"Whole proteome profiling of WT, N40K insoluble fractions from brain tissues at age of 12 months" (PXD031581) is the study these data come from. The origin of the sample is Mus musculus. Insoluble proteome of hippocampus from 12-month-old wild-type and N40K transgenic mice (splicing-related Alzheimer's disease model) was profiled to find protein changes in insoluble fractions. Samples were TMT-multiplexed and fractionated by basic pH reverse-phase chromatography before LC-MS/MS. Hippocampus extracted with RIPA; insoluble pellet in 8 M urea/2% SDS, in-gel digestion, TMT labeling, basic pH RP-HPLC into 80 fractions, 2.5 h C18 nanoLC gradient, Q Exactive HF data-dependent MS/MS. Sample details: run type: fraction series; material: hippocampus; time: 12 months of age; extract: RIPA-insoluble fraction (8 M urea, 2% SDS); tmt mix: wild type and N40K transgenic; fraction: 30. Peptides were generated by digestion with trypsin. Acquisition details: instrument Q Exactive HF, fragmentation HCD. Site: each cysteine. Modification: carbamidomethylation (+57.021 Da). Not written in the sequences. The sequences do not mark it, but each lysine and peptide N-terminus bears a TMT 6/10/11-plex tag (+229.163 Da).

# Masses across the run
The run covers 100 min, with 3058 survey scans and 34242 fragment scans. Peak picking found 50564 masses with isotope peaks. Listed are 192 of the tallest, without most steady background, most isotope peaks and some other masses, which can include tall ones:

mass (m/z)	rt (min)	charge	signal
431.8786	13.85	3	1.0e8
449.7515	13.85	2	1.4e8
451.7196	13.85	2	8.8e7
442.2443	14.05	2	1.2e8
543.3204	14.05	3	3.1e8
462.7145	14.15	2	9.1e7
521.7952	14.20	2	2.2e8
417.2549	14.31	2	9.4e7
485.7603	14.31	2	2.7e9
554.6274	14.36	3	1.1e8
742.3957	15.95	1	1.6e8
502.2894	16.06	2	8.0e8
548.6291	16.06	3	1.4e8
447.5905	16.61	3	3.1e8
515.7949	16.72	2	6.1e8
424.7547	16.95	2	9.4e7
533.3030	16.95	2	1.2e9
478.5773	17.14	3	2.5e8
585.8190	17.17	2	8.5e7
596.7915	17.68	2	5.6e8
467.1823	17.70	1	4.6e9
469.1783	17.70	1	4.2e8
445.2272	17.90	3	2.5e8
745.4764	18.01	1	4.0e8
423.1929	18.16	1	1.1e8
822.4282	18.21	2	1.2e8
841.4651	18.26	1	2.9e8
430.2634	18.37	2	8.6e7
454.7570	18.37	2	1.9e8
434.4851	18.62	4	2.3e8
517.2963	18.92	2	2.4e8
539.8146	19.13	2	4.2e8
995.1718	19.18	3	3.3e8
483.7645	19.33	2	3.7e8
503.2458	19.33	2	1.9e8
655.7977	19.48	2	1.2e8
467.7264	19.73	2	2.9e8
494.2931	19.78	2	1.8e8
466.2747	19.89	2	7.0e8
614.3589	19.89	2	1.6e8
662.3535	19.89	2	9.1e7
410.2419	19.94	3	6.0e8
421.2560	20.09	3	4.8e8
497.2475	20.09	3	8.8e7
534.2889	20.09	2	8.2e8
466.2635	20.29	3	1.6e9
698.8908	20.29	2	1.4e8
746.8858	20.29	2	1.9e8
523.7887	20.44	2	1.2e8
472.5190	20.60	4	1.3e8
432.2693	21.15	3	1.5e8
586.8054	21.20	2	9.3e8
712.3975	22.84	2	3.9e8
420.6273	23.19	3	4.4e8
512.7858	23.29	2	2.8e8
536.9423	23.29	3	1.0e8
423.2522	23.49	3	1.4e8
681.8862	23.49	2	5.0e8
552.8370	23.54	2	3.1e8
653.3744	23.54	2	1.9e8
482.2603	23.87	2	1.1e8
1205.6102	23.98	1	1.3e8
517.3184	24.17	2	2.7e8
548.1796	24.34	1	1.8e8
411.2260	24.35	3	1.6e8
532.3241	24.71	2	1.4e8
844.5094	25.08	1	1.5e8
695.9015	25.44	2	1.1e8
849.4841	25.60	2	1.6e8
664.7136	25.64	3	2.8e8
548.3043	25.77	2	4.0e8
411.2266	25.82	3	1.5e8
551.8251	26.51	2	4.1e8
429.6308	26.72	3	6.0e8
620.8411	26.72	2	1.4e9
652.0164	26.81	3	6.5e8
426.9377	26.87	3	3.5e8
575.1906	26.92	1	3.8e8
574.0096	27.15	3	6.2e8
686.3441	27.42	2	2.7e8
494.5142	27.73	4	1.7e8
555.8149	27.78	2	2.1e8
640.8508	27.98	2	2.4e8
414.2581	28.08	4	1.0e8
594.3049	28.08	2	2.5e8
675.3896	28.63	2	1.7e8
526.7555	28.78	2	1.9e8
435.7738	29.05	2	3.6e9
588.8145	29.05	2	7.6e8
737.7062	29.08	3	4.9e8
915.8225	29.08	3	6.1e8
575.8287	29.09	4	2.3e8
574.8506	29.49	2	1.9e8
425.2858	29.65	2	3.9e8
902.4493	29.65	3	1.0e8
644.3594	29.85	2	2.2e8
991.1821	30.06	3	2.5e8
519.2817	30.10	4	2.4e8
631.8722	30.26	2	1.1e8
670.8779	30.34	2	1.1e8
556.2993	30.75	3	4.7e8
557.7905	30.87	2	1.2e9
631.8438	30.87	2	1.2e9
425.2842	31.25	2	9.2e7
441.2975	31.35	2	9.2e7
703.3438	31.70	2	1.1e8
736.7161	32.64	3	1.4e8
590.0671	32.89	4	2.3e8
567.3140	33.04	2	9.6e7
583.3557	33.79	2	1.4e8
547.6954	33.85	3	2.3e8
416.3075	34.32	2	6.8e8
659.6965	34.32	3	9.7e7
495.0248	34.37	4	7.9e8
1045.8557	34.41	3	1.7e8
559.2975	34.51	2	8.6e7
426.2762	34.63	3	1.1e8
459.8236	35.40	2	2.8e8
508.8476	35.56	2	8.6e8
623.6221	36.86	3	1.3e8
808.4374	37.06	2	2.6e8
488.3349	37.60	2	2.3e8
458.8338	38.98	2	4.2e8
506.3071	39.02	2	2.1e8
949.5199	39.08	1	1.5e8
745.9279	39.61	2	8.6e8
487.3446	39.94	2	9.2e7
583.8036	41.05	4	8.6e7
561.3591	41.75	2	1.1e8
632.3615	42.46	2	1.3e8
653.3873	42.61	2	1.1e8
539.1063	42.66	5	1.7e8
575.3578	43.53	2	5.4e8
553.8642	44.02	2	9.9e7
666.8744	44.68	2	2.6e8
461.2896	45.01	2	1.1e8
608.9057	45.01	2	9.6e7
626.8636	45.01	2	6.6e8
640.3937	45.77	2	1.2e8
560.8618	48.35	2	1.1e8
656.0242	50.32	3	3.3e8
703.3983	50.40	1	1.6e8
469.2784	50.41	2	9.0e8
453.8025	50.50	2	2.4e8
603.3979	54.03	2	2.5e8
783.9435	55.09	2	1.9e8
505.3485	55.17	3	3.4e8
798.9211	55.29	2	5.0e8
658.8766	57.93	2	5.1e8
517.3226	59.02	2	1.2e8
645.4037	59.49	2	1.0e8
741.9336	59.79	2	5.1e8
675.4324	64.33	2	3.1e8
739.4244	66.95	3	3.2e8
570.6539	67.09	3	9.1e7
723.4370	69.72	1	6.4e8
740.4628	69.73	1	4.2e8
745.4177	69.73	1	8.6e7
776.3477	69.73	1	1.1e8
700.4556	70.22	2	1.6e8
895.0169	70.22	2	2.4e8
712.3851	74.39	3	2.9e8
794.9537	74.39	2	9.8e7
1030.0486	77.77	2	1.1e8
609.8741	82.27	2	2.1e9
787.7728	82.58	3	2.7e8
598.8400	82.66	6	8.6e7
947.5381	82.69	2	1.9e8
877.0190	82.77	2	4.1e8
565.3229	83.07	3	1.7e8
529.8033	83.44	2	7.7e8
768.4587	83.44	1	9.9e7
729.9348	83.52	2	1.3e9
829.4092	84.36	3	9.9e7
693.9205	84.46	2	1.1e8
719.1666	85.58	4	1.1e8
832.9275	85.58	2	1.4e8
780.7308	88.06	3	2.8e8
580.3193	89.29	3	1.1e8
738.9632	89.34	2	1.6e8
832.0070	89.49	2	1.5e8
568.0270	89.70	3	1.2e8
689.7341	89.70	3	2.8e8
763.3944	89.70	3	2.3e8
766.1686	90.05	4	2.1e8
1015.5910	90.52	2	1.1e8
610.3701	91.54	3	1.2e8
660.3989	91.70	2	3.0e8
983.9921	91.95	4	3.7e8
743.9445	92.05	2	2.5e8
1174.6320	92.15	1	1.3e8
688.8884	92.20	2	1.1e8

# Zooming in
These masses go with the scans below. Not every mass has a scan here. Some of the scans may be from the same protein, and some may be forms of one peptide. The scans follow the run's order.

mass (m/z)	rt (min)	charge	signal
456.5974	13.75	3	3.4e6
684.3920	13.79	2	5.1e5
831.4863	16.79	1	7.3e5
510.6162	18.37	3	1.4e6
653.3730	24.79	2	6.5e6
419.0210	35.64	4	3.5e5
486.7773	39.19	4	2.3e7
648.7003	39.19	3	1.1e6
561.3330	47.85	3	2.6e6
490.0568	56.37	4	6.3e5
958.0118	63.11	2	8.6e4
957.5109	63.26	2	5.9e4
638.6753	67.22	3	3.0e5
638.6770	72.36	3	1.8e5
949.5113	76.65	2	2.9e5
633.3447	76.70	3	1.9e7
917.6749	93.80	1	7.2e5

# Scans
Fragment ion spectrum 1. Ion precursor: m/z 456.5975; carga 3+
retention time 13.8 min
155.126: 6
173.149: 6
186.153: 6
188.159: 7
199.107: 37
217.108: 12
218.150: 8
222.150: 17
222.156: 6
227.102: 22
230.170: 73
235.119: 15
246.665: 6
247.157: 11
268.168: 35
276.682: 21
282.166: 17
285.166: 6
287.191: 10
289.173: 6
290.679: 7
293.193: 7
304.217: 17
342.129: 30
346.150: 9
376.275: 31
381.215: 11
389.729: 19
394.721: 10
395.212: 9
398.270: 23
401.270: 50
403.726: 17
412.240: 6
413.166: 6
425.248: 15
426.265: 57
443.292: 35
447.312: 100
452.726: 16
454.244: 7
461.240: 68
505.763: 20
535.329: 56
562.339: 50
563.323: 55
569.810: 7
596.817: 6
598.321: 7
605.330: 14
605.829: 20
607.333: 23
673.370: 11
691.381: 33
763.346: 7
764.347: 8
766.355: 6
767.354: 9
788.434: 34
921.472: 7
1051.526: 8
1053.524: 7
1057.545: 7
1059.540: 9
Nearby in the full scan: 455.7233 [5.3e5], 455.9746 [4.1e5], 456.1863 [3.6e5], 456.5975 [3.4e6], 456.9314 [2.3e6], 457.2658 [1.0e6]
Possible identities: {"GRHPEDAK": "secure"}
Source protein: SH3 and multiple ankyrin repeat domains protein 1 (Shank1, D3YZU1)
Peak annotations:
376.275: y1+
447.312: y2+
562.339: y3+
691.381: y4+
788.434: y5+
394.721: y5++
287.191: b1+
443.292: b2+
222.150: b2++
290.679: b3++
403.726: b5++
921.472: b6+
461.240: b6++
673.370: y4-H2O+
454.244: y6-H2O++
426.265: b2-NH3+
563.323: b3-NH3+
282.166: b3-NH3++
395.212: b5-NH3++
452.726: b6-NH3++
199.107: internal PE-CO
227.102: internal PE
235.119: internal HP
342.129: internal PED
413.166: internal PEDA
230.170: cleaved tag

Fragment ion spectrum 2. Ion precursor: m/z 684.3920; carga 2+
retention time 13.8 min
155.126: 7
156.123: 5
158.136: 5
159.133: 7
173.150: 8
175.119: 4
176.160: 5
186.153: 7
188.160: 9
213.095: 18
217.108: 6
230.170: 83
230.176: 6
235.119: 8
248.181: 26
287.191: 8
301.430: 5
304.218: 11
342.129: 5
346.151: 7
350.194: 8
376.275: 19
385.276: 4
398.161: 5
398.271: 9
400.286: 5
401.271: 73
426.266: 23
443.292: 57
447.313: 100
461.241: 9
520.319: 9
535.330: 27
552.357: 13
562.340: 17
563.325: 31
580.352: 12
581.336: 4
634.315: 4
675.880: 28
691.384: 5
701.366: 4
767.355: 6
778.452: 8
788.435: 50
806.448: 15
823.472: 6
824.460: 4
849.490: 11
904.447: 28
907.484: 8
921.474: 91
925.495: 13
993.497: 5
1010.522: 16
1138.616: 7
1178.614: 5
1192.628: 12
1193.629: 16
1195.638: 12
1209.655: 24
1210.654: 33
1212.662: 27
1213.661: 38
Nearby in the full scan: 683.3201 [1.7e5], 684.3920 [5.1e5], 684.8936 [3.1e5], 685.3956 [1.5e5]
The same neutral mass as scan 1, in a different charge state and at about the same time. The peaks in common include scan 1's b2+, b6+, b6++, y1+, y2+, y3+, y4+ and y5+.
Possible identities: {"GRHPEDAK": "secure"}
Source protein: SH3 and multiple ankyrin repeat domains protein 1 (Shank1, D3YZU1)
Peak annotations:
376.275: y1+
447.313: y2+
562.340: y3+
691.384: y4+
788.435: y5+
925.495: y6+
287.191: b1+
443.292: b2+
580.352: b3+
806.448: b5+
921.474: b6+
461.241: b6++
907.484: y6-H2O+
426.266: b2-NH3+
563.325: b3-NH3+
904.447: b6-NH3+
552.357: a3+
778.452: a5+
675.880: prec-NH3++
235.119: internal HP
342.129: internal PED
230.170: cleaved tag

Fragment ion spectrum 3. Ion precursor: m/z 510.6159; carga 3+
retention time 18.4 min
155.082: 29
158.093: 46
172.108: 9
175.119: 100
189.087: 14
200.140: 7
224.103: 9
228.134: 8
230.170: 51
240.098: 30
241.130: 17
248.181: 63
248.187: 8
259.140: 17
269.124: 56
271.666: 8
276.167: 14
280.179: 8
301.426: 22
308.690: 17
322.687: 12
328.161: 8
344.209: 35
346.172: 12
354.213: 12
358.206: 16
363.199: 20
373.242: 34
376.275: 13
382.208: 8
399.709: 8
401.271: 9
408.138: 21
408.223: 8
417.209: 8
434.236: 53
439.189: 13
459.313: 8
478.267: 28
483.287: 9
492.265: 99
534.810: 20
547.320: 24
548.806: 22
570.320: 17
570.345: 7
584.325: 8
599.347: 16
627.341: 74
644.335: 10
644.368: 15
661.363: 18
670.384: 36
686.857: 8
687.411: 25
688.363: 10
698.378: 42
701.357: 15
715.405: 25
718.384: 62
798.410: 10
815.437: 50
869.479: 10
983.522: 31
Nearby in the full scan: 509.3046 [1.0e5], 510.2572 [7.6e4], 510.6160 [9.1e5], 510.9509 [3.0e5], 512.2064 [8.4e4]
Possible identities: {"GRGSGAPGNLASTR": "secure"}
Source protein: SH3 and multiple ankyrin repeat domains protein 1 (Shank1, D3YZU1)
Peak annotations:
175.119: y1+
276.167: y2+
363.199: y3+
434.236: y4+
547.320: y5+
661.363: y6+
718.384: y7+
815.437: y8+
408.223: y8++
644.368: b5+
322.687: b5++
715.405: b6+
358.206: b6++
869.479: b8+
983.522: b9+
492.265: b9++
548.806: b10++
584.325: b11++
158.093: y1-NH3+
259.140: y2-NH3+
346.172: y3-NH3+
417.209: y4-NH3+
644.335: y6-NH3+
701.357: y7-NH3+
798.410: y8-NH3+
399.709: y8-NH3++
483.287: b3-NH3+
570.320: b4-NH3+
627.341: b5-NH3+
698.378: b6-NH3+
687.411: a6+
155.082: internal PG
189.087: internal ST
200.140: internal NL-CO
228.134: internal NL
269.124: internal PGN
382.208: internal PGNL
230.170: cleaved tag

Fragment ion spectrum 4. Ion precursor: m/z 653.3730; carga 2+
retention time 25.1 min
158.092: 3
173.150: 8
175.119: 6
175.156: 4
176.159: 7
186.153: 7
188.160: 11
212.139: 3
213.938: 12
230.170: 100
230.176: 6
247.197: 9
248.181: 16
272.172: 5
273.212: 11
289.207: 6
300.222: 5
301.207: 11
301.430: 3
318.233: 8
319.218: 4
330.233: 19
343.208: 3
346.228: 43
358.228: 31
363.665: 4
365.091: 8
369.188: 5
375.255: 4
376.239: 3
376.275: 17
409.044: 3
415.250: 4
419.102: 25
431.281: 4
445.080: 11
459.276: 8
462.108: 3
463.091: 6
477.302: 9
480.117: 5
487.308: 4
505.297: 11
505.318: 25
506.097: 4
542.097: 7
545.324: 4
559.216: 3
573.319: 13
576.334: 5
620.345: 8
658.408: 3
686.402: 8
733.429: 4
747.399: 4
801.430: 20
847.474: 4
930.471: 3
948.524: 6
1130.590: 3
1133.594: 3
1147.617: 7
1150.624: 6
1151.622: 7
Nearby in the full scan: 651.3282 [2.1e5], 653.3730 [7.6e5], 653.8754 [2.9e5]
Possible identities: {"QTNLDEK": "secure"}
Source protein: SH3 and multiple ankyrin repeat domains protein 1 (Shank1, D3YZU1)
Peak annotations:
376.275: y1+
505.318: y2+
620.345: y3+
733.429: y4+
847.474: y5+
948.524: y6+
358.228: b1+
459.276: b2+
573.319: b3+
686.402: b4+
801.430: b5+
930.471: b6+
487.308: y2-H2O+
330.233: a1+
431.281: a2+
545.324: a3+
658.408: a4+
230.170: cleaved tag

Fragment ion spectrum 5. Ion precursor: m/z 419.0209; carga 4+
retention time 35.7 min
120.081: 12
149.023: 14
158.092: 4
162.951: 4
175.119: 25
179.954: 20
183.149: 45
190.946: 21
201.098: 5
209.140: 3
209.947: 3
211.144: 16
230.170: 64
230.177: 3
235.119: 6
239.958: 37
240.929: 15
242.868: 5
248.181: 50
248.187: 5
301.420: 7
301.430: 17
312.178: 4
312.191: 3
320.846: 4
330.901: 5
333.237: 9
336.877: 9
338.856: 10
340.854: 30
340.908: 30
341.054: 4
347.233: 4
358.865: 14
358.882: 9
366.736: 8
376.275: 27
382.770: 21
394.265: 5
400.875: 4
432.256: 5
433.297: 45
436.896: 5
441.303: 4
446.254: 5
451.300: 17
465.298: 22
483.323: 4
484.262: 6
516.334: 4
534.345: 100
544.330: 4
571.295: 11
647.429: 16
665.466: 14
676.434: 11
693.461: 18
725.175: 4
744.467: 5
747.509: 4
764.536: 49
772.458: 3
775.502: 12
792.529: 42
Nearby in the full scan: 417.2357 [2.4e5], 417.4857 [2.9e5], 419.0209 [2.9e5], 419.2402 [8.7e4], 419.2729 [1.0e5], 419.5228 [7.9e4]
Possible identities: {"PRPLVHPLTGK": "secure"}
Source protein: SH3 and multiple ankyrin repeat domains protein 1 (Shank1, D3YZU1)
Peak annotations:
376.275: y1+
433.297: y2+
534.345: y3+
647.429: y4+
483.323: b2+
693.461: b4+
347.233: b4++
792.529: b5+
465.298: b6++
516.334: y3-H2O+
676.434: b4-NH3+
775.502: b5-NH3+
665.466: a4+
764.536: a5+
312.191: internal PLT
230.170: cleaved tag

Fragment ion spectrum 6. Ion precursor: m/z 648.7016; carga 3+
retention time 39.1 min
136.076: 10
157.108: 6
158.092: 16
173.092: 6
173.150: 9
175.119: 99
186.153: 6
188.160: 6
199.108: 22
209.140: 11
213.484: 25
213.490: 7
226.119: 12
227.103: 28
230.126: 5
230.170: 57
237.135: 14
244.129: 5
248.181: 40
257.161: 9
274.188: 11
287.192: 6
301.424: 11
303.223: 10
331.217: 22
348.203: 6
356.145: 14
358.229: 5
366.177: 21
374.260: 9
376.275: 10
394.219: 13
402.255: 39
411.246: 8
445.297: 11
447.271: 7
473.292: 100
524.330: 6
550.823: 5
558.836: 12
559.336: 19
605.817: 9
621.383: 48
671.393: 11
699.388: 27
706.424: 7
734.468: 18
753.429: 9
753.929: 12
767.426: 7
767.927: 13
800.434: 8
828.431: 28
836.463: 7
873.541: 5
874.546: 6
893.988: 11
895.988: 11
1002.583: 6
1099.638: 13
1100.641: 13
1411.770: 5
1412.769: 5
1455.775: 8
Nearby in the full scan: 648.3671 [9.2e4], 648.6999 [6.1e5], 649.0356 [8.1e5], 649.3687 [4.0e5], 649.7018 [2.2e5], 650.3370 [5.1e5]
Possible identities: {"TAAPEEPERLPLHVR": "secure"}
Source protein: SH3 and multiple ankyrin repeat domains protein 1 (Shank1, D3YZU1)
Peak annotations:
175.119: y1+
274.188: y2+
411.246: y3+
524.330: y4+
621.383: y5+
734.468: y6+
558.836: y9++
331.217: b1+
402.255: b2+
473.292: b3+
699.388: b5+
828.431: b6+
605.817: b9++
767.426: b12++
157.108: y1-H2O+
158.092: y1-NH3+
257.161: y2-NH3+
394.219: y3-NH3+
873.541: y7-NH3+
1002.583: y8-NH3+
1099.638: y9-NH3+
303.223: a1+
374.260: a2+
445.297: a3+
671.393: a5+
800.434: a6+
199.108: internal PE-CO
209.140: internal HV-CO
227.103: internal PE
237.135: internal HV
348.203: internal PLH
356.145: internal PEE
447.271: internal PLHV
706.424: internal PERLPL
230.170: cleaved tag
874.546: y7-NH3+ isotope
1100.641: y9-NH3+ isotope

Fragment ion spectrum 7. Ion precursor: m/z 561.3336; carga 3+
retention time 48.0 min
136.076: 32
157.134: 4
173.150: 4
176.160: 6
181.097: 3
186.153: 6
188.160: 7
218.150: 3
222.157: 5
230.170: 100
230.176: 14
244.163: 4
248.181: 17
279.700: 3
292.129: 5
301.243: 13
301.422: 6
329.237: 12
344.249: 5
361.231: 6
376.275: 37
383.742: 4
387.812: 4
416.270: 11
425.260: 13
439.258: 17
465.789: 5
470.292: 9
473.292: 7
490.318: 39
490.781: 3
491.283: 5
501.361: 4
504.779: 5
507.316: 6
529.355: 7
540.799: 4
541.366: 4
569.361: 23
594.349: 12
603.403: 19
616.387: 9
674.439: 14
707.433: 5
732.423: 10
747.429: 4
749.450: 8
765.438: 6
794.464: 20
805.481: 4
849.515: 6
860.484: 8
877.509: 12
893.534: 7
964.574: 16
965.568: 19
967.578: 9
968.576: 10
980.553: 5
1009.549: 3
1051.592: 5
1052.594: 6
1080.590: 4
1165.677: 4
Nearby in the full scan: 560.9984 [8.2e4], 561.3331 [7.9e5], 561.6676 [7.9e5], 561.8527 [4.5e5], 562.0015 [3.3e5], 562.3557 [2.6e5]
Possible identities: {"RTVYQMALNK": "secure"}
Source protein: SH3 and multiple ankyrin repeat domains protein 1 (Shank1, D3YZU1)
Peak annotations:
376.275: y1+
490.318: y2+
603.403: y3+
674.439: y4+
805.481: y5+
244.163: b2++
749.450: b4+
877.509: b5+
439.258: b5++
504.779: b6++
473.292: y2-NH3+
470.292: b2-NH3+
569.361: b3-NH3+
732.423: b4-NH3+
860.484: b5-NH3+
849.515: a5+
136.076: immonium Y
230.170: cleaved tag

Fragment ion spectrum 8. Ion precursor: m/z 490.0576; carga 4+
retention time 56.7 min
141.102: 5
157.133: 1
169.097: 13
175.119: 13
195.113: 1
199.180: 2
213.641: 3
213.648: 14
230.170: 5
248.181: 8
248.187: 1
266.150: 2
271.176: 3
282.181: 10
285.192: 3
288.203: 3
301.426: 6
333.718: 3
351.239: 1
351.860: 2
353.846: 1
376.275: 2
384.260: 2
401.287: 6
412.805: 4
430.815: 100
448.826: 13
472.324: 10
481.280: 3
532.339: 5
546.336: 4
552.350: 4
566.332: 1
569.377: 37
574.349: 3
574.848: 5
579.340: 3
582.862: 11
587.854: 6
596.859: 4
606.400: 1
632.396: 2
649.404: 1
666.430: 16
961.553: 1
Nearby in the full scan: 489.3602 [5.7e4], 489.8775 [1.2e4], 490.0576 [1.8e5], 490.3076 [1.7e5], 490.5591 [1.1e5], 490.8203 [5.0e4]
Possible identities: {"RRGPPGAGLTVPPALLR": "secure"}
Source protein: SH3 and multiple ankyrin repeat domains protein 1 (Shank1, D3YZU1)
Peak annotations:
175.119: y1+
288.203: y2+
401.287: y3+
472.324: y4+
569.377: y5+
285.192: y5++
666.430: y6+
333.718: y6++
582.862: y12++
546.336: b9++
596.859: b10++
271.176: y2-NH3+
384.260: y3-NH3+
552.350: y5-NH3+
649.404: y6-NH3+
574.349: y12-NH3++
961.553: b8-NH3+
481.280: b8-NH3++
587.854: b10-H2O++
266.150: internal PPA
282.181: internal PAL
230.170: cleaved tag

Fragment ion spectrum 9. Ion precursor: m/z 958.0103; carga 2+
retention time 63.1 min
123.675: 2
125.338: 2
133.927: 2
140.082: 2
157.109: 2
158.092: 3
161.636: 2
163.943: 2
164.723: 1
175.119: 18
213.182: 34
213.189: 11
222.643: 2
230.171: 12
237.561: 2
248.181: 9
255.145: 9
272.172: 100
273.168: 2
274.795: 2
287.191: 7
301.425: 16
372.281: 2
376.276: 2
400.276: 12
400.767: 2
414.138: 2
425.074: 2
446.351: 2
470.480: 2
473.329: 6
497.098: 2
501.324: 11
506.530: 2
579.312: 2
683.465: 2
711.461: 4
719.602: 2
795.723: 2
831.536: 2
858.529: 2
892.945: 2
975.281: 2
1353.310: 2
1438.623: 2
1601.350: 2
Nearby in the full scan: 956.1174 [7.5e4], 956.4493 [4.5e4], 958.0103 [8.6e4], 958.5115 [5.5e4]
Possible identities: {"GLTPLFHTAM[+15.9949]VGGDPR as its M+1 isotope": "probable"}
Source protein: SH3 and multiple ankyrin repeat domains protein 1 (Shank1, D3YZU1)
Peak annotations:
175.119: y1+
272.172: y2+
287.191: b1+
400.276: b2+
501.324: b3+
711.461: b5+
858.529: b6+
157.109: y1-H2O+
158.092: y1-NH3+
255.145: y2-NH3+
372.281: a2+
473.329: a3+
683.465: a5+
230.171: cleaved tag

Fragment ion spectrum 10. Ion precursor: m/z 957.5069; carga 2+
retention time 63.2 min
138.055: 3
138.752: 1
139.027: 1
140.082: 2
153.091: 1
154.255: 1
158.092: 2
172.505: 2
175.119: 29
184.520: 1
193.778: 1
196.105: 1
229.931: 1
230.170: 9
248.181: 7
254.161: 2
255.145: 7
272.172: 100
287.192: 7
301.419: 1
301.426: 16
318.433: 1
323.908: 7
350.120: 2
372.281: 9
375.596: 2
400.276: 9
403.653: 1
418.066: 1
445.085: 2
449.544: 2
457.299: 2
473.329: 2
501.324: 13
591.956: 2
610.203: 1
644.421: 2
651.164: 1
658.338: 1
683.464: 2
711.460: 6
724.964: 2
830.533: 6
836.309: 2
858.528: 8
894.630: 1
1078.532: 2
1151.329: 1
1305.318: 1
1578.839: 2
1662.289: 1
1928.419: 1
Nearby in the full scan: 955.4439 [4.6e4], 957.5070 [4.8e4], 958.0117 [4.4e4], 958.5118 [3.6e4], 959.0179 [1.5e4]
Possible identities: {"GLTPLFHTAM[+15.9949]VGGDPR": "probable"}
Source protein: SH3 and multiple ankyrin repeat domains protein 1 (Shank1, D3YZU1)
Peak annotations:
175.119: y1+
272.172: y2+
287.192: b1+
400.276: b2+
501.324: b3+
711.460: b5+
858.528: b6+
158.092: y1-NH3+
254.161: y2-H2O+
255.145: y2-NH3+
1578.839: b14-CH4SO+
372.281: a2+
473.329: a3+
683.464: a5+
830.533: a6+
230.170: cleaved tag

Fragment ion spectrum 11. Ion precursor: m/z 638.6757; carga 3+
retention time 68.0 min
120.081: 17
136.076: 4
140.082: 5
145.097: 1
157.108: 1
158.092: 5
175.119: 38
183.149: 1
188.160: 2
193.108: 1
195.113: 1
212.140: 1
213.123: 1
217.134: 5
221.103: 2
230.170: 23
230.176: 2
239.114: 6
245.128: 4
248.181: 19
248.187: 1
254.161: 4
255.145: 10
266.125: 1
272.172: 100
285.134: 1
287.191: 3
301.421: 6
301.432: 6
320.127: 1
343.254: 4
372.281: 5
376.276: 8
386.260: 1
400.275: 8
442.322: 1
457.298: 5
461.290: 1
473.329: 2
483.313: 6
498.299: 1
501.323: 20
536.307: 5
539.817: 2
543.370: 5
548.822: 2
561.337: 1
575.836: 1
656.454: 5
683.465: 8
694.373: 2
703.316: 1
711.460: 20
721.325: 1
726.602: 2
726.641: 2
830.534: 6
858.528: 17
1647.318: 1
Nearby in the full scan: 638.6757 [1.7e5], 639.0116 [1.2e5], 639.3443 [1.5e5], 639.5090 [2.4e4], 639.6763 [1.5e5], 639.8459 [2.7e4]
Same neutral mass as scan 10, in a different charge state, but 5 min later. Recurring here: scan 10's b1+, b2+, b3+, b5+, b6+, y1+ and y2+.
Possible identities: {"GLTPLFHTAM[+15.9949]VGGDPR": "secure"}
Source protein: SH3 and multiple ankyrin repeat domains protein 1 (Shank1, D3YZU1)
Peak annotations:
175.119: y1+
272.172: y2+
287.191: b1+
400.275: b2+
501.323: b3+
711.460: b5+
858.528: b6+
498.299: b7++
548.822: b8++
157.108: y1-H2O+
158.092: y1-NH3+
254.161: y2-H2O+
255.145: y2-NH3+
483.313: b3-H2O+
539.817: b8-H2O++
372.281: a2+
473.329: a3+
683.465: a5+
830.534: a6+
221.103: internal HT-H2O
239.114: internal HT
285.134: internal FH
320.127: internal TAM[+15.9949]
120.081: immonium F
230.170: cleaved tag

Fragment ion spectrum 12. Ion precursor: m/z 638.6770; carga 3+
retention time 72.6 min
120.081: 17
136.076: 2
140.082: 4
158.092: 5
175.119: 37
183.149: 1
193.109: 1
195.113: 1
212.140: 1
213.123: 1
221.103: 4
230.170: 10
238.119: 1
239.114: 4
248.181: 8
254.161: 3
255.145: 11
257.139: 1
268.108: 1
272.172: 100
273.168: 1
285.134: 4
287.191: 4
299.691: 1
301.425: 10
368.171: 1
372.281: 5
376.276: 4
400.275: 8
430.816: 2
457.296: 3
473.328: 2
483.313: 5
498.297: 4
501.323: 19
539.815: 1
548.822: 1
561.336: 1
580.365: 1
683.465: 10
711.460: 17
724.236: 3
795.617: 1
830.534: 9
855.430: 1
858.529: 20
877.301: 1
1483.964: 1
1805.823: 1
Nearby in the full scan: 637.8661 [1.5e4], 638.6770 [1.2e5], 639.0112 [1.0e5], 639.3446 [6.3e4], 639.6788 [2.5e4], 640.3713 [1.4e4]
The same precursor as scan 11, but 5 min later. Recurring here: scan 11's b2+, b3+, b5+, b6+, b7++, b8++, y1+ and y2+.
Possible identities: {"GLTPLFHTAM[+15.9949]VGGDPR": "secure"}
Source protein: SH3 and multiple ankyrin repeat domains protein 1 (Shank1, D3YZU1)
Peak annotations:
175.119: y1+
272.172: y2+
287.191: b1+
400.275: b2+
501.323: b3+
711.460: b5+
858.529: b6+
498.297: b7++
548.822: b8++
158.092: y1-NH3+
254.161: y2-H2O+
255.145: y2-NH3+
855.430: y9-CH4SO+
483.313: b3-H2O+
580.365: b4-H2O+
539.815: b8-H2O++
372.281: a2+
473.328: a3+
683.465: a5+
830.534: a6+
221.103: internal HT-H2O
239.114: internal HT
257.139: internal FH-CO
285.134: internal FH
120.081: immonium F
230.170: cleaved tag

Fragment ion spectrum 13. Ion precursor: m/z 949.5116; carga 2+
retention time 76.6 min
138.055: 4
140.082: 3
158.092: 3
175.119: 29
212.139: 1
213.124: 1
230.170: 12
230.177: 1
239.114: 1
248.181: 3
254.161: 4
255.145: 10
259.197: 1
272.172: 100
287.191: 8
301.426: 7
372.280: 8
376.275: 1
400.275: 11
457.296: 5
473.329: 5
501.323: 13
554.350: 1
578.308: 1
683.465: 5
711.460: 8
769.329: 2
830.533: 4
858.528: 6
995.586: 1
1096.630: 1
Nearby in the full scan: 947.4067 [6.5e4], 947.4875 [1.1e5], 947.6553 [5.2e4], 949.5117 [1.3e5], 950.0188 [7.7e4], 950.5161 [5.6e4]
Relative to scan 10, this peptide measures about 15.99 Da lighter. Shared peaks include that scan's b1+, b2+, b3+, b5+, b6+, y1+ and y2+.
Possible identities: {"GLTPLFHTAMVGGDPR": "secure"}
Source protein: SH3 and multiple ankyrin repeat domains protein 1 (Shank1, D3YZU1)
Peak annotations:
175.119: y1+
272.172: y2+
287.191: b1+
400.275: b2+
501.323: b3+
711.460: b5+
858.528: b6+
995.586: b7+
1096.630: b8+
158.092: y1-NH3+
254.161: y2-H2O+
255.145: y2-NH3+
259.197: a1+
372.280: a2+
473.329: a3+
683.465: a5+
830.533: a6+
239.114: internal HT
230.170: cleaved tag

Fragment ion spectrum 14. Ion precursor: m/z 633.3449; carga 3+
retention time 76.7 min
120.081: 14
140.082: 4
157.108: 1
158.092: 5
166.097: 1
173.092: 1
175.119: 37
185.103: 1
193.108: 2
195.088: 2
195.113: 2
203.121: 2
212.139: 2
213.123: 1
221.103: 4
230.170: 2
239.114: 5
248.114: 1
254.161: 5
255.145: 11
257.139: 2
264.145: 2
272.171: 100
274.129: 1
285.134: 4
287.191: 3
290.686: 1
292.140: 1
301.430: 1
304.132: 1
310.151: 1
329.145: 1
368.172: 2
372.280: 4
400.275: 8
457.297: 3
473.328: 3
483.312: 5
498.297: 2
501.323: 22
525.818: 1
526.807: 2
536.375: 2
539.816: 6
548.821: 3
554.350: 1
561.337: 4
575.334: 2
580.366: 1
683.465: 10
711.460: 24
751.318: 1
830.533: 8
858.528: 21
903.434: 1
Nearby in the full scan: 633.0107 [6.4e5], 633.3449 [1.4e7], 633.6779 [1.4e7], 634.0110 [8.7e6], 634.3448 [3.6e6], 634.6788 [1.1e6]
Same neutral mass as scan 13, at another charge and at about the same time. Shared peaks include that scan's b1+, b2+, b3+, b5+, b6+, y1+ and y2+.
Possible identities: {"GLTPLFHTAMVGGDPR": "secure"}
Source protein: SH3 and multiple ankyrin repeat domains protein 1 (Shank1, D3YZU1)
Peak annotations:
175.119: y1+
272.171: y2+
903.434: y9+
287.191: b1+
400.275: b2+
501.323: b3+
711.460: b5+
858.528: b6+
498.297: b7++
548.821: b8++
157.108: y1-H2O+
158.092: y1-NH3+
254.161: y2-H2O+
255.145: y2-NH3+
483.312: b3-H2O+
580.366: b4-H2O+
539.816: b8-H2O++
575.334: b9-H2O++
372.280: a2+
473.328: a3+
683.465: a5+
830.533: a6+
173.092: internal TA
221.103: internal HT-H2O
239.114: internal HT
257.139: internal FH-CO
285.134: internal FH
292.140: internal HTA-H2O
304.132: internal TAM
310.151: internal HTA
329.145: internal VGGD
120.081: immonium F
230.170: cleaved tag

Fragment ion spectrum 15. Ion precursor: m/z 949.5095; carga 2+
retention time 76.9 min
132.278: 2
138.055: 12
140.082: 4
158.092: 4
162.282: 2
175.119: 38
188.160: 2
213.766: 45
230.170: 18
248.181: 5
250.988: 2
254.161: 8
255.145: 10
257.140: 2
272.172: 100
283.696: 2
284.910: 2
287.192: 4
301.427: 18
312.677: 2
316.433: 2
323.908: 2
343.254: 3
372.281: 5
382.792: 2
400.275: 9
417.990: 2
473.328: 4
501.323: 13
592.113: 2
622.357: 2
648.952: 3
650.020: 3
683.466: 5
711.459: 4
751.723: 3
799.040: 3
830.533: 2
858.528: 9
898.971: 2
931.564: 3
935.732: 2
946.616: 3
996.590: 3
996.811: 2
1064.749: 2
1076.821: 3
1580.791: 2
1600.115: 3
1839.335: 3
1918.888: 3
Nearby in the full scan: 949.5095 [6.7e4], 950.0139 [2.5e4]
The same precursor as scan 13 and at about the same time. Recurring here: that scan's b1+, b2+, b3+, b5+, b6+, y1+ and y2+.
Possible identities: {"GLTPLFHTAMVGGDPR": "probable"}
Source protein: SH3 and multiple ankyrin repeat domains protein 1 (Shank1, D3YZU1)
Peak annotations:
175.119: y1+
272.172: y2+
287.192: b1+
400.275: b2+
501.323: b3+
711.459: b5+
858.528: b6+
158.092: y1-NH3+
254.161: y2-H2O+
255.145: y2-NH3+
372.281: a2+
473.328: a3+
683.466: a5+
830.533: a6+
230.170: cleaved tag

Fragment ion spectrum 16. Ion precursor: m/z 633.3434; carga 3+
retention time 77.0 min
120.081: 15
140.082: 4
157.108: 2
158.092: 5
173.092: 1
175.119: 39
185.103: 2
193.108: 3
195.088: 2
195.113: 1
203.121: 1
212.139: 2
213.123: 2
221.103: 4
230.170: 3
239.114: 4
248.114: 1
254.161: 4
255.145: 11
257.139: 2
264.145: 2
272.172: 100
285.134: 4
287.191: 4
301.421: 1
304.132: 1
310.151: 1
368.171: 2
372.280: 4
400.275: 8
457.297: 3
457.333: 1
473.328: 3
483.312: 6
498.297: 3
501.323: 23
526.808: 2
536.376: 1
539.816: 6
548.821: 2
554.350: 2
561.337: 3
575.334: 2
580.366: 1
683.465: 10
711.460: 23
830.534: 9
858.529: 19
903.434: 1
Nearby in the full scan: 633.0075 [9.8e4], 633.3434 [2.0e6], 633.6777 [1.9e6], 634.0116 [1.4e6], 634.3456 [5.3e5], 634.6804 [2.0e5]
Same neutral mass as scan 13, in a different charge state and at about the same time. Recurring here: that scan's b1+, b2+, b3+, b5+, b6+, y1+ and y2+.
Possible identities: {"GLTPLFHTAMVGGDPR": "secure"}
Source protein: SH3 and multiple ankyrin repeat domains protein 1 (Shank1, D3YZU1)
Peak annotations:
175.119: y1+
272.172: y2+
903.434: y9+
287.191: b1+
400.275: b2+
501.323: b3+
711.460: b5+
858.529: b6+
498.297: b7++
548.821: b8++
157.108: y1-H2O+
158.092: y1-NH3+
254.161: y2-H2O+
255.145: y2-NH3+
483.312: b3-H2O+
580.366: b4-H2O+
539.816: b8-H2O++
575.334: b9-H2O++
372.280: a2+
473.328: a3+
683.465: a5+
830.534: a6+
173.092: internal TA
221.103: internal HT-H2O
239.114: internal HT
257.139: internal FH-CO
285.134: internal FH
304.132: internal TAM
310.151: internal HTA
120.081: immonium F
230.170: cleaved tag

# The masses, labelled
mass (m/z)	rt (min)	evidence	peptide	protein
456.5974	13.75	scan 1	GRHPEDAK	Shank1
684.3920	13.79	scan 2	GRHPEDAK	Shank1
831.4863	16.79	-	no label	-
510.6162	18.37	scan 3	GRGSGAPGNLASTR	Shank1
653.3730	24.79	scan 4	QTNLDEK	Shank1
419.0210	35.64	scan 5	PRPLVHPLTGK	Shank1
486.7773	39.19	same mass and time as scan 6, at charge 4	TAAPEEPERLPLHVR	Shank1
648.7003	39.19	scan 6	TAAPEEPERLPLHVR	Shank1
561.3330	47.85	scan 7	RTVYQMALNK	Shank1
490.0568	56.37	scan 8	RRGPPGAGLTVPPALLR	Shank1
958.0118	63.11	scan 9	GLTPLFHTAM[+15.9949]VGGDPR as its M+1 isotope	Shank1
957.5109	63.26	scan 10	GLTPLFHTAM[+15.9949]VGGDPR	Shank1
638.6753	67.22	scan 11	GLTPLFHTAM[+15.9949]VGGDPR	Shank1
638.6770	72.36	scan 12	GLTPLFHTAM[+15.9949]VGGDPR	Shank1
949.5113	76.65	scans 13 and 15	GLTPLFHTAMVGGDPR	Shank1
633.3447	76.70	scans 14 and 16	GLTPLFHTAMVGGDPR	Shank1
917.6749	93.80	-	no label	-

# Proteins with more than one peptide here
- Scans 1, 2, 3, 4, 5, 6, 7, 8, 9, 10, 11, 12, 13, 14, 15 and 16: 8 peptides of SH3 and multiple ankyrin repeat domains protein 1 (Shank1, D3YZU1). These scans cover residues 42-55, 163-169, 280-295, 420-436, 503-510, 820-829, 1339-1349 and 1485-1499 of its 2167 residues.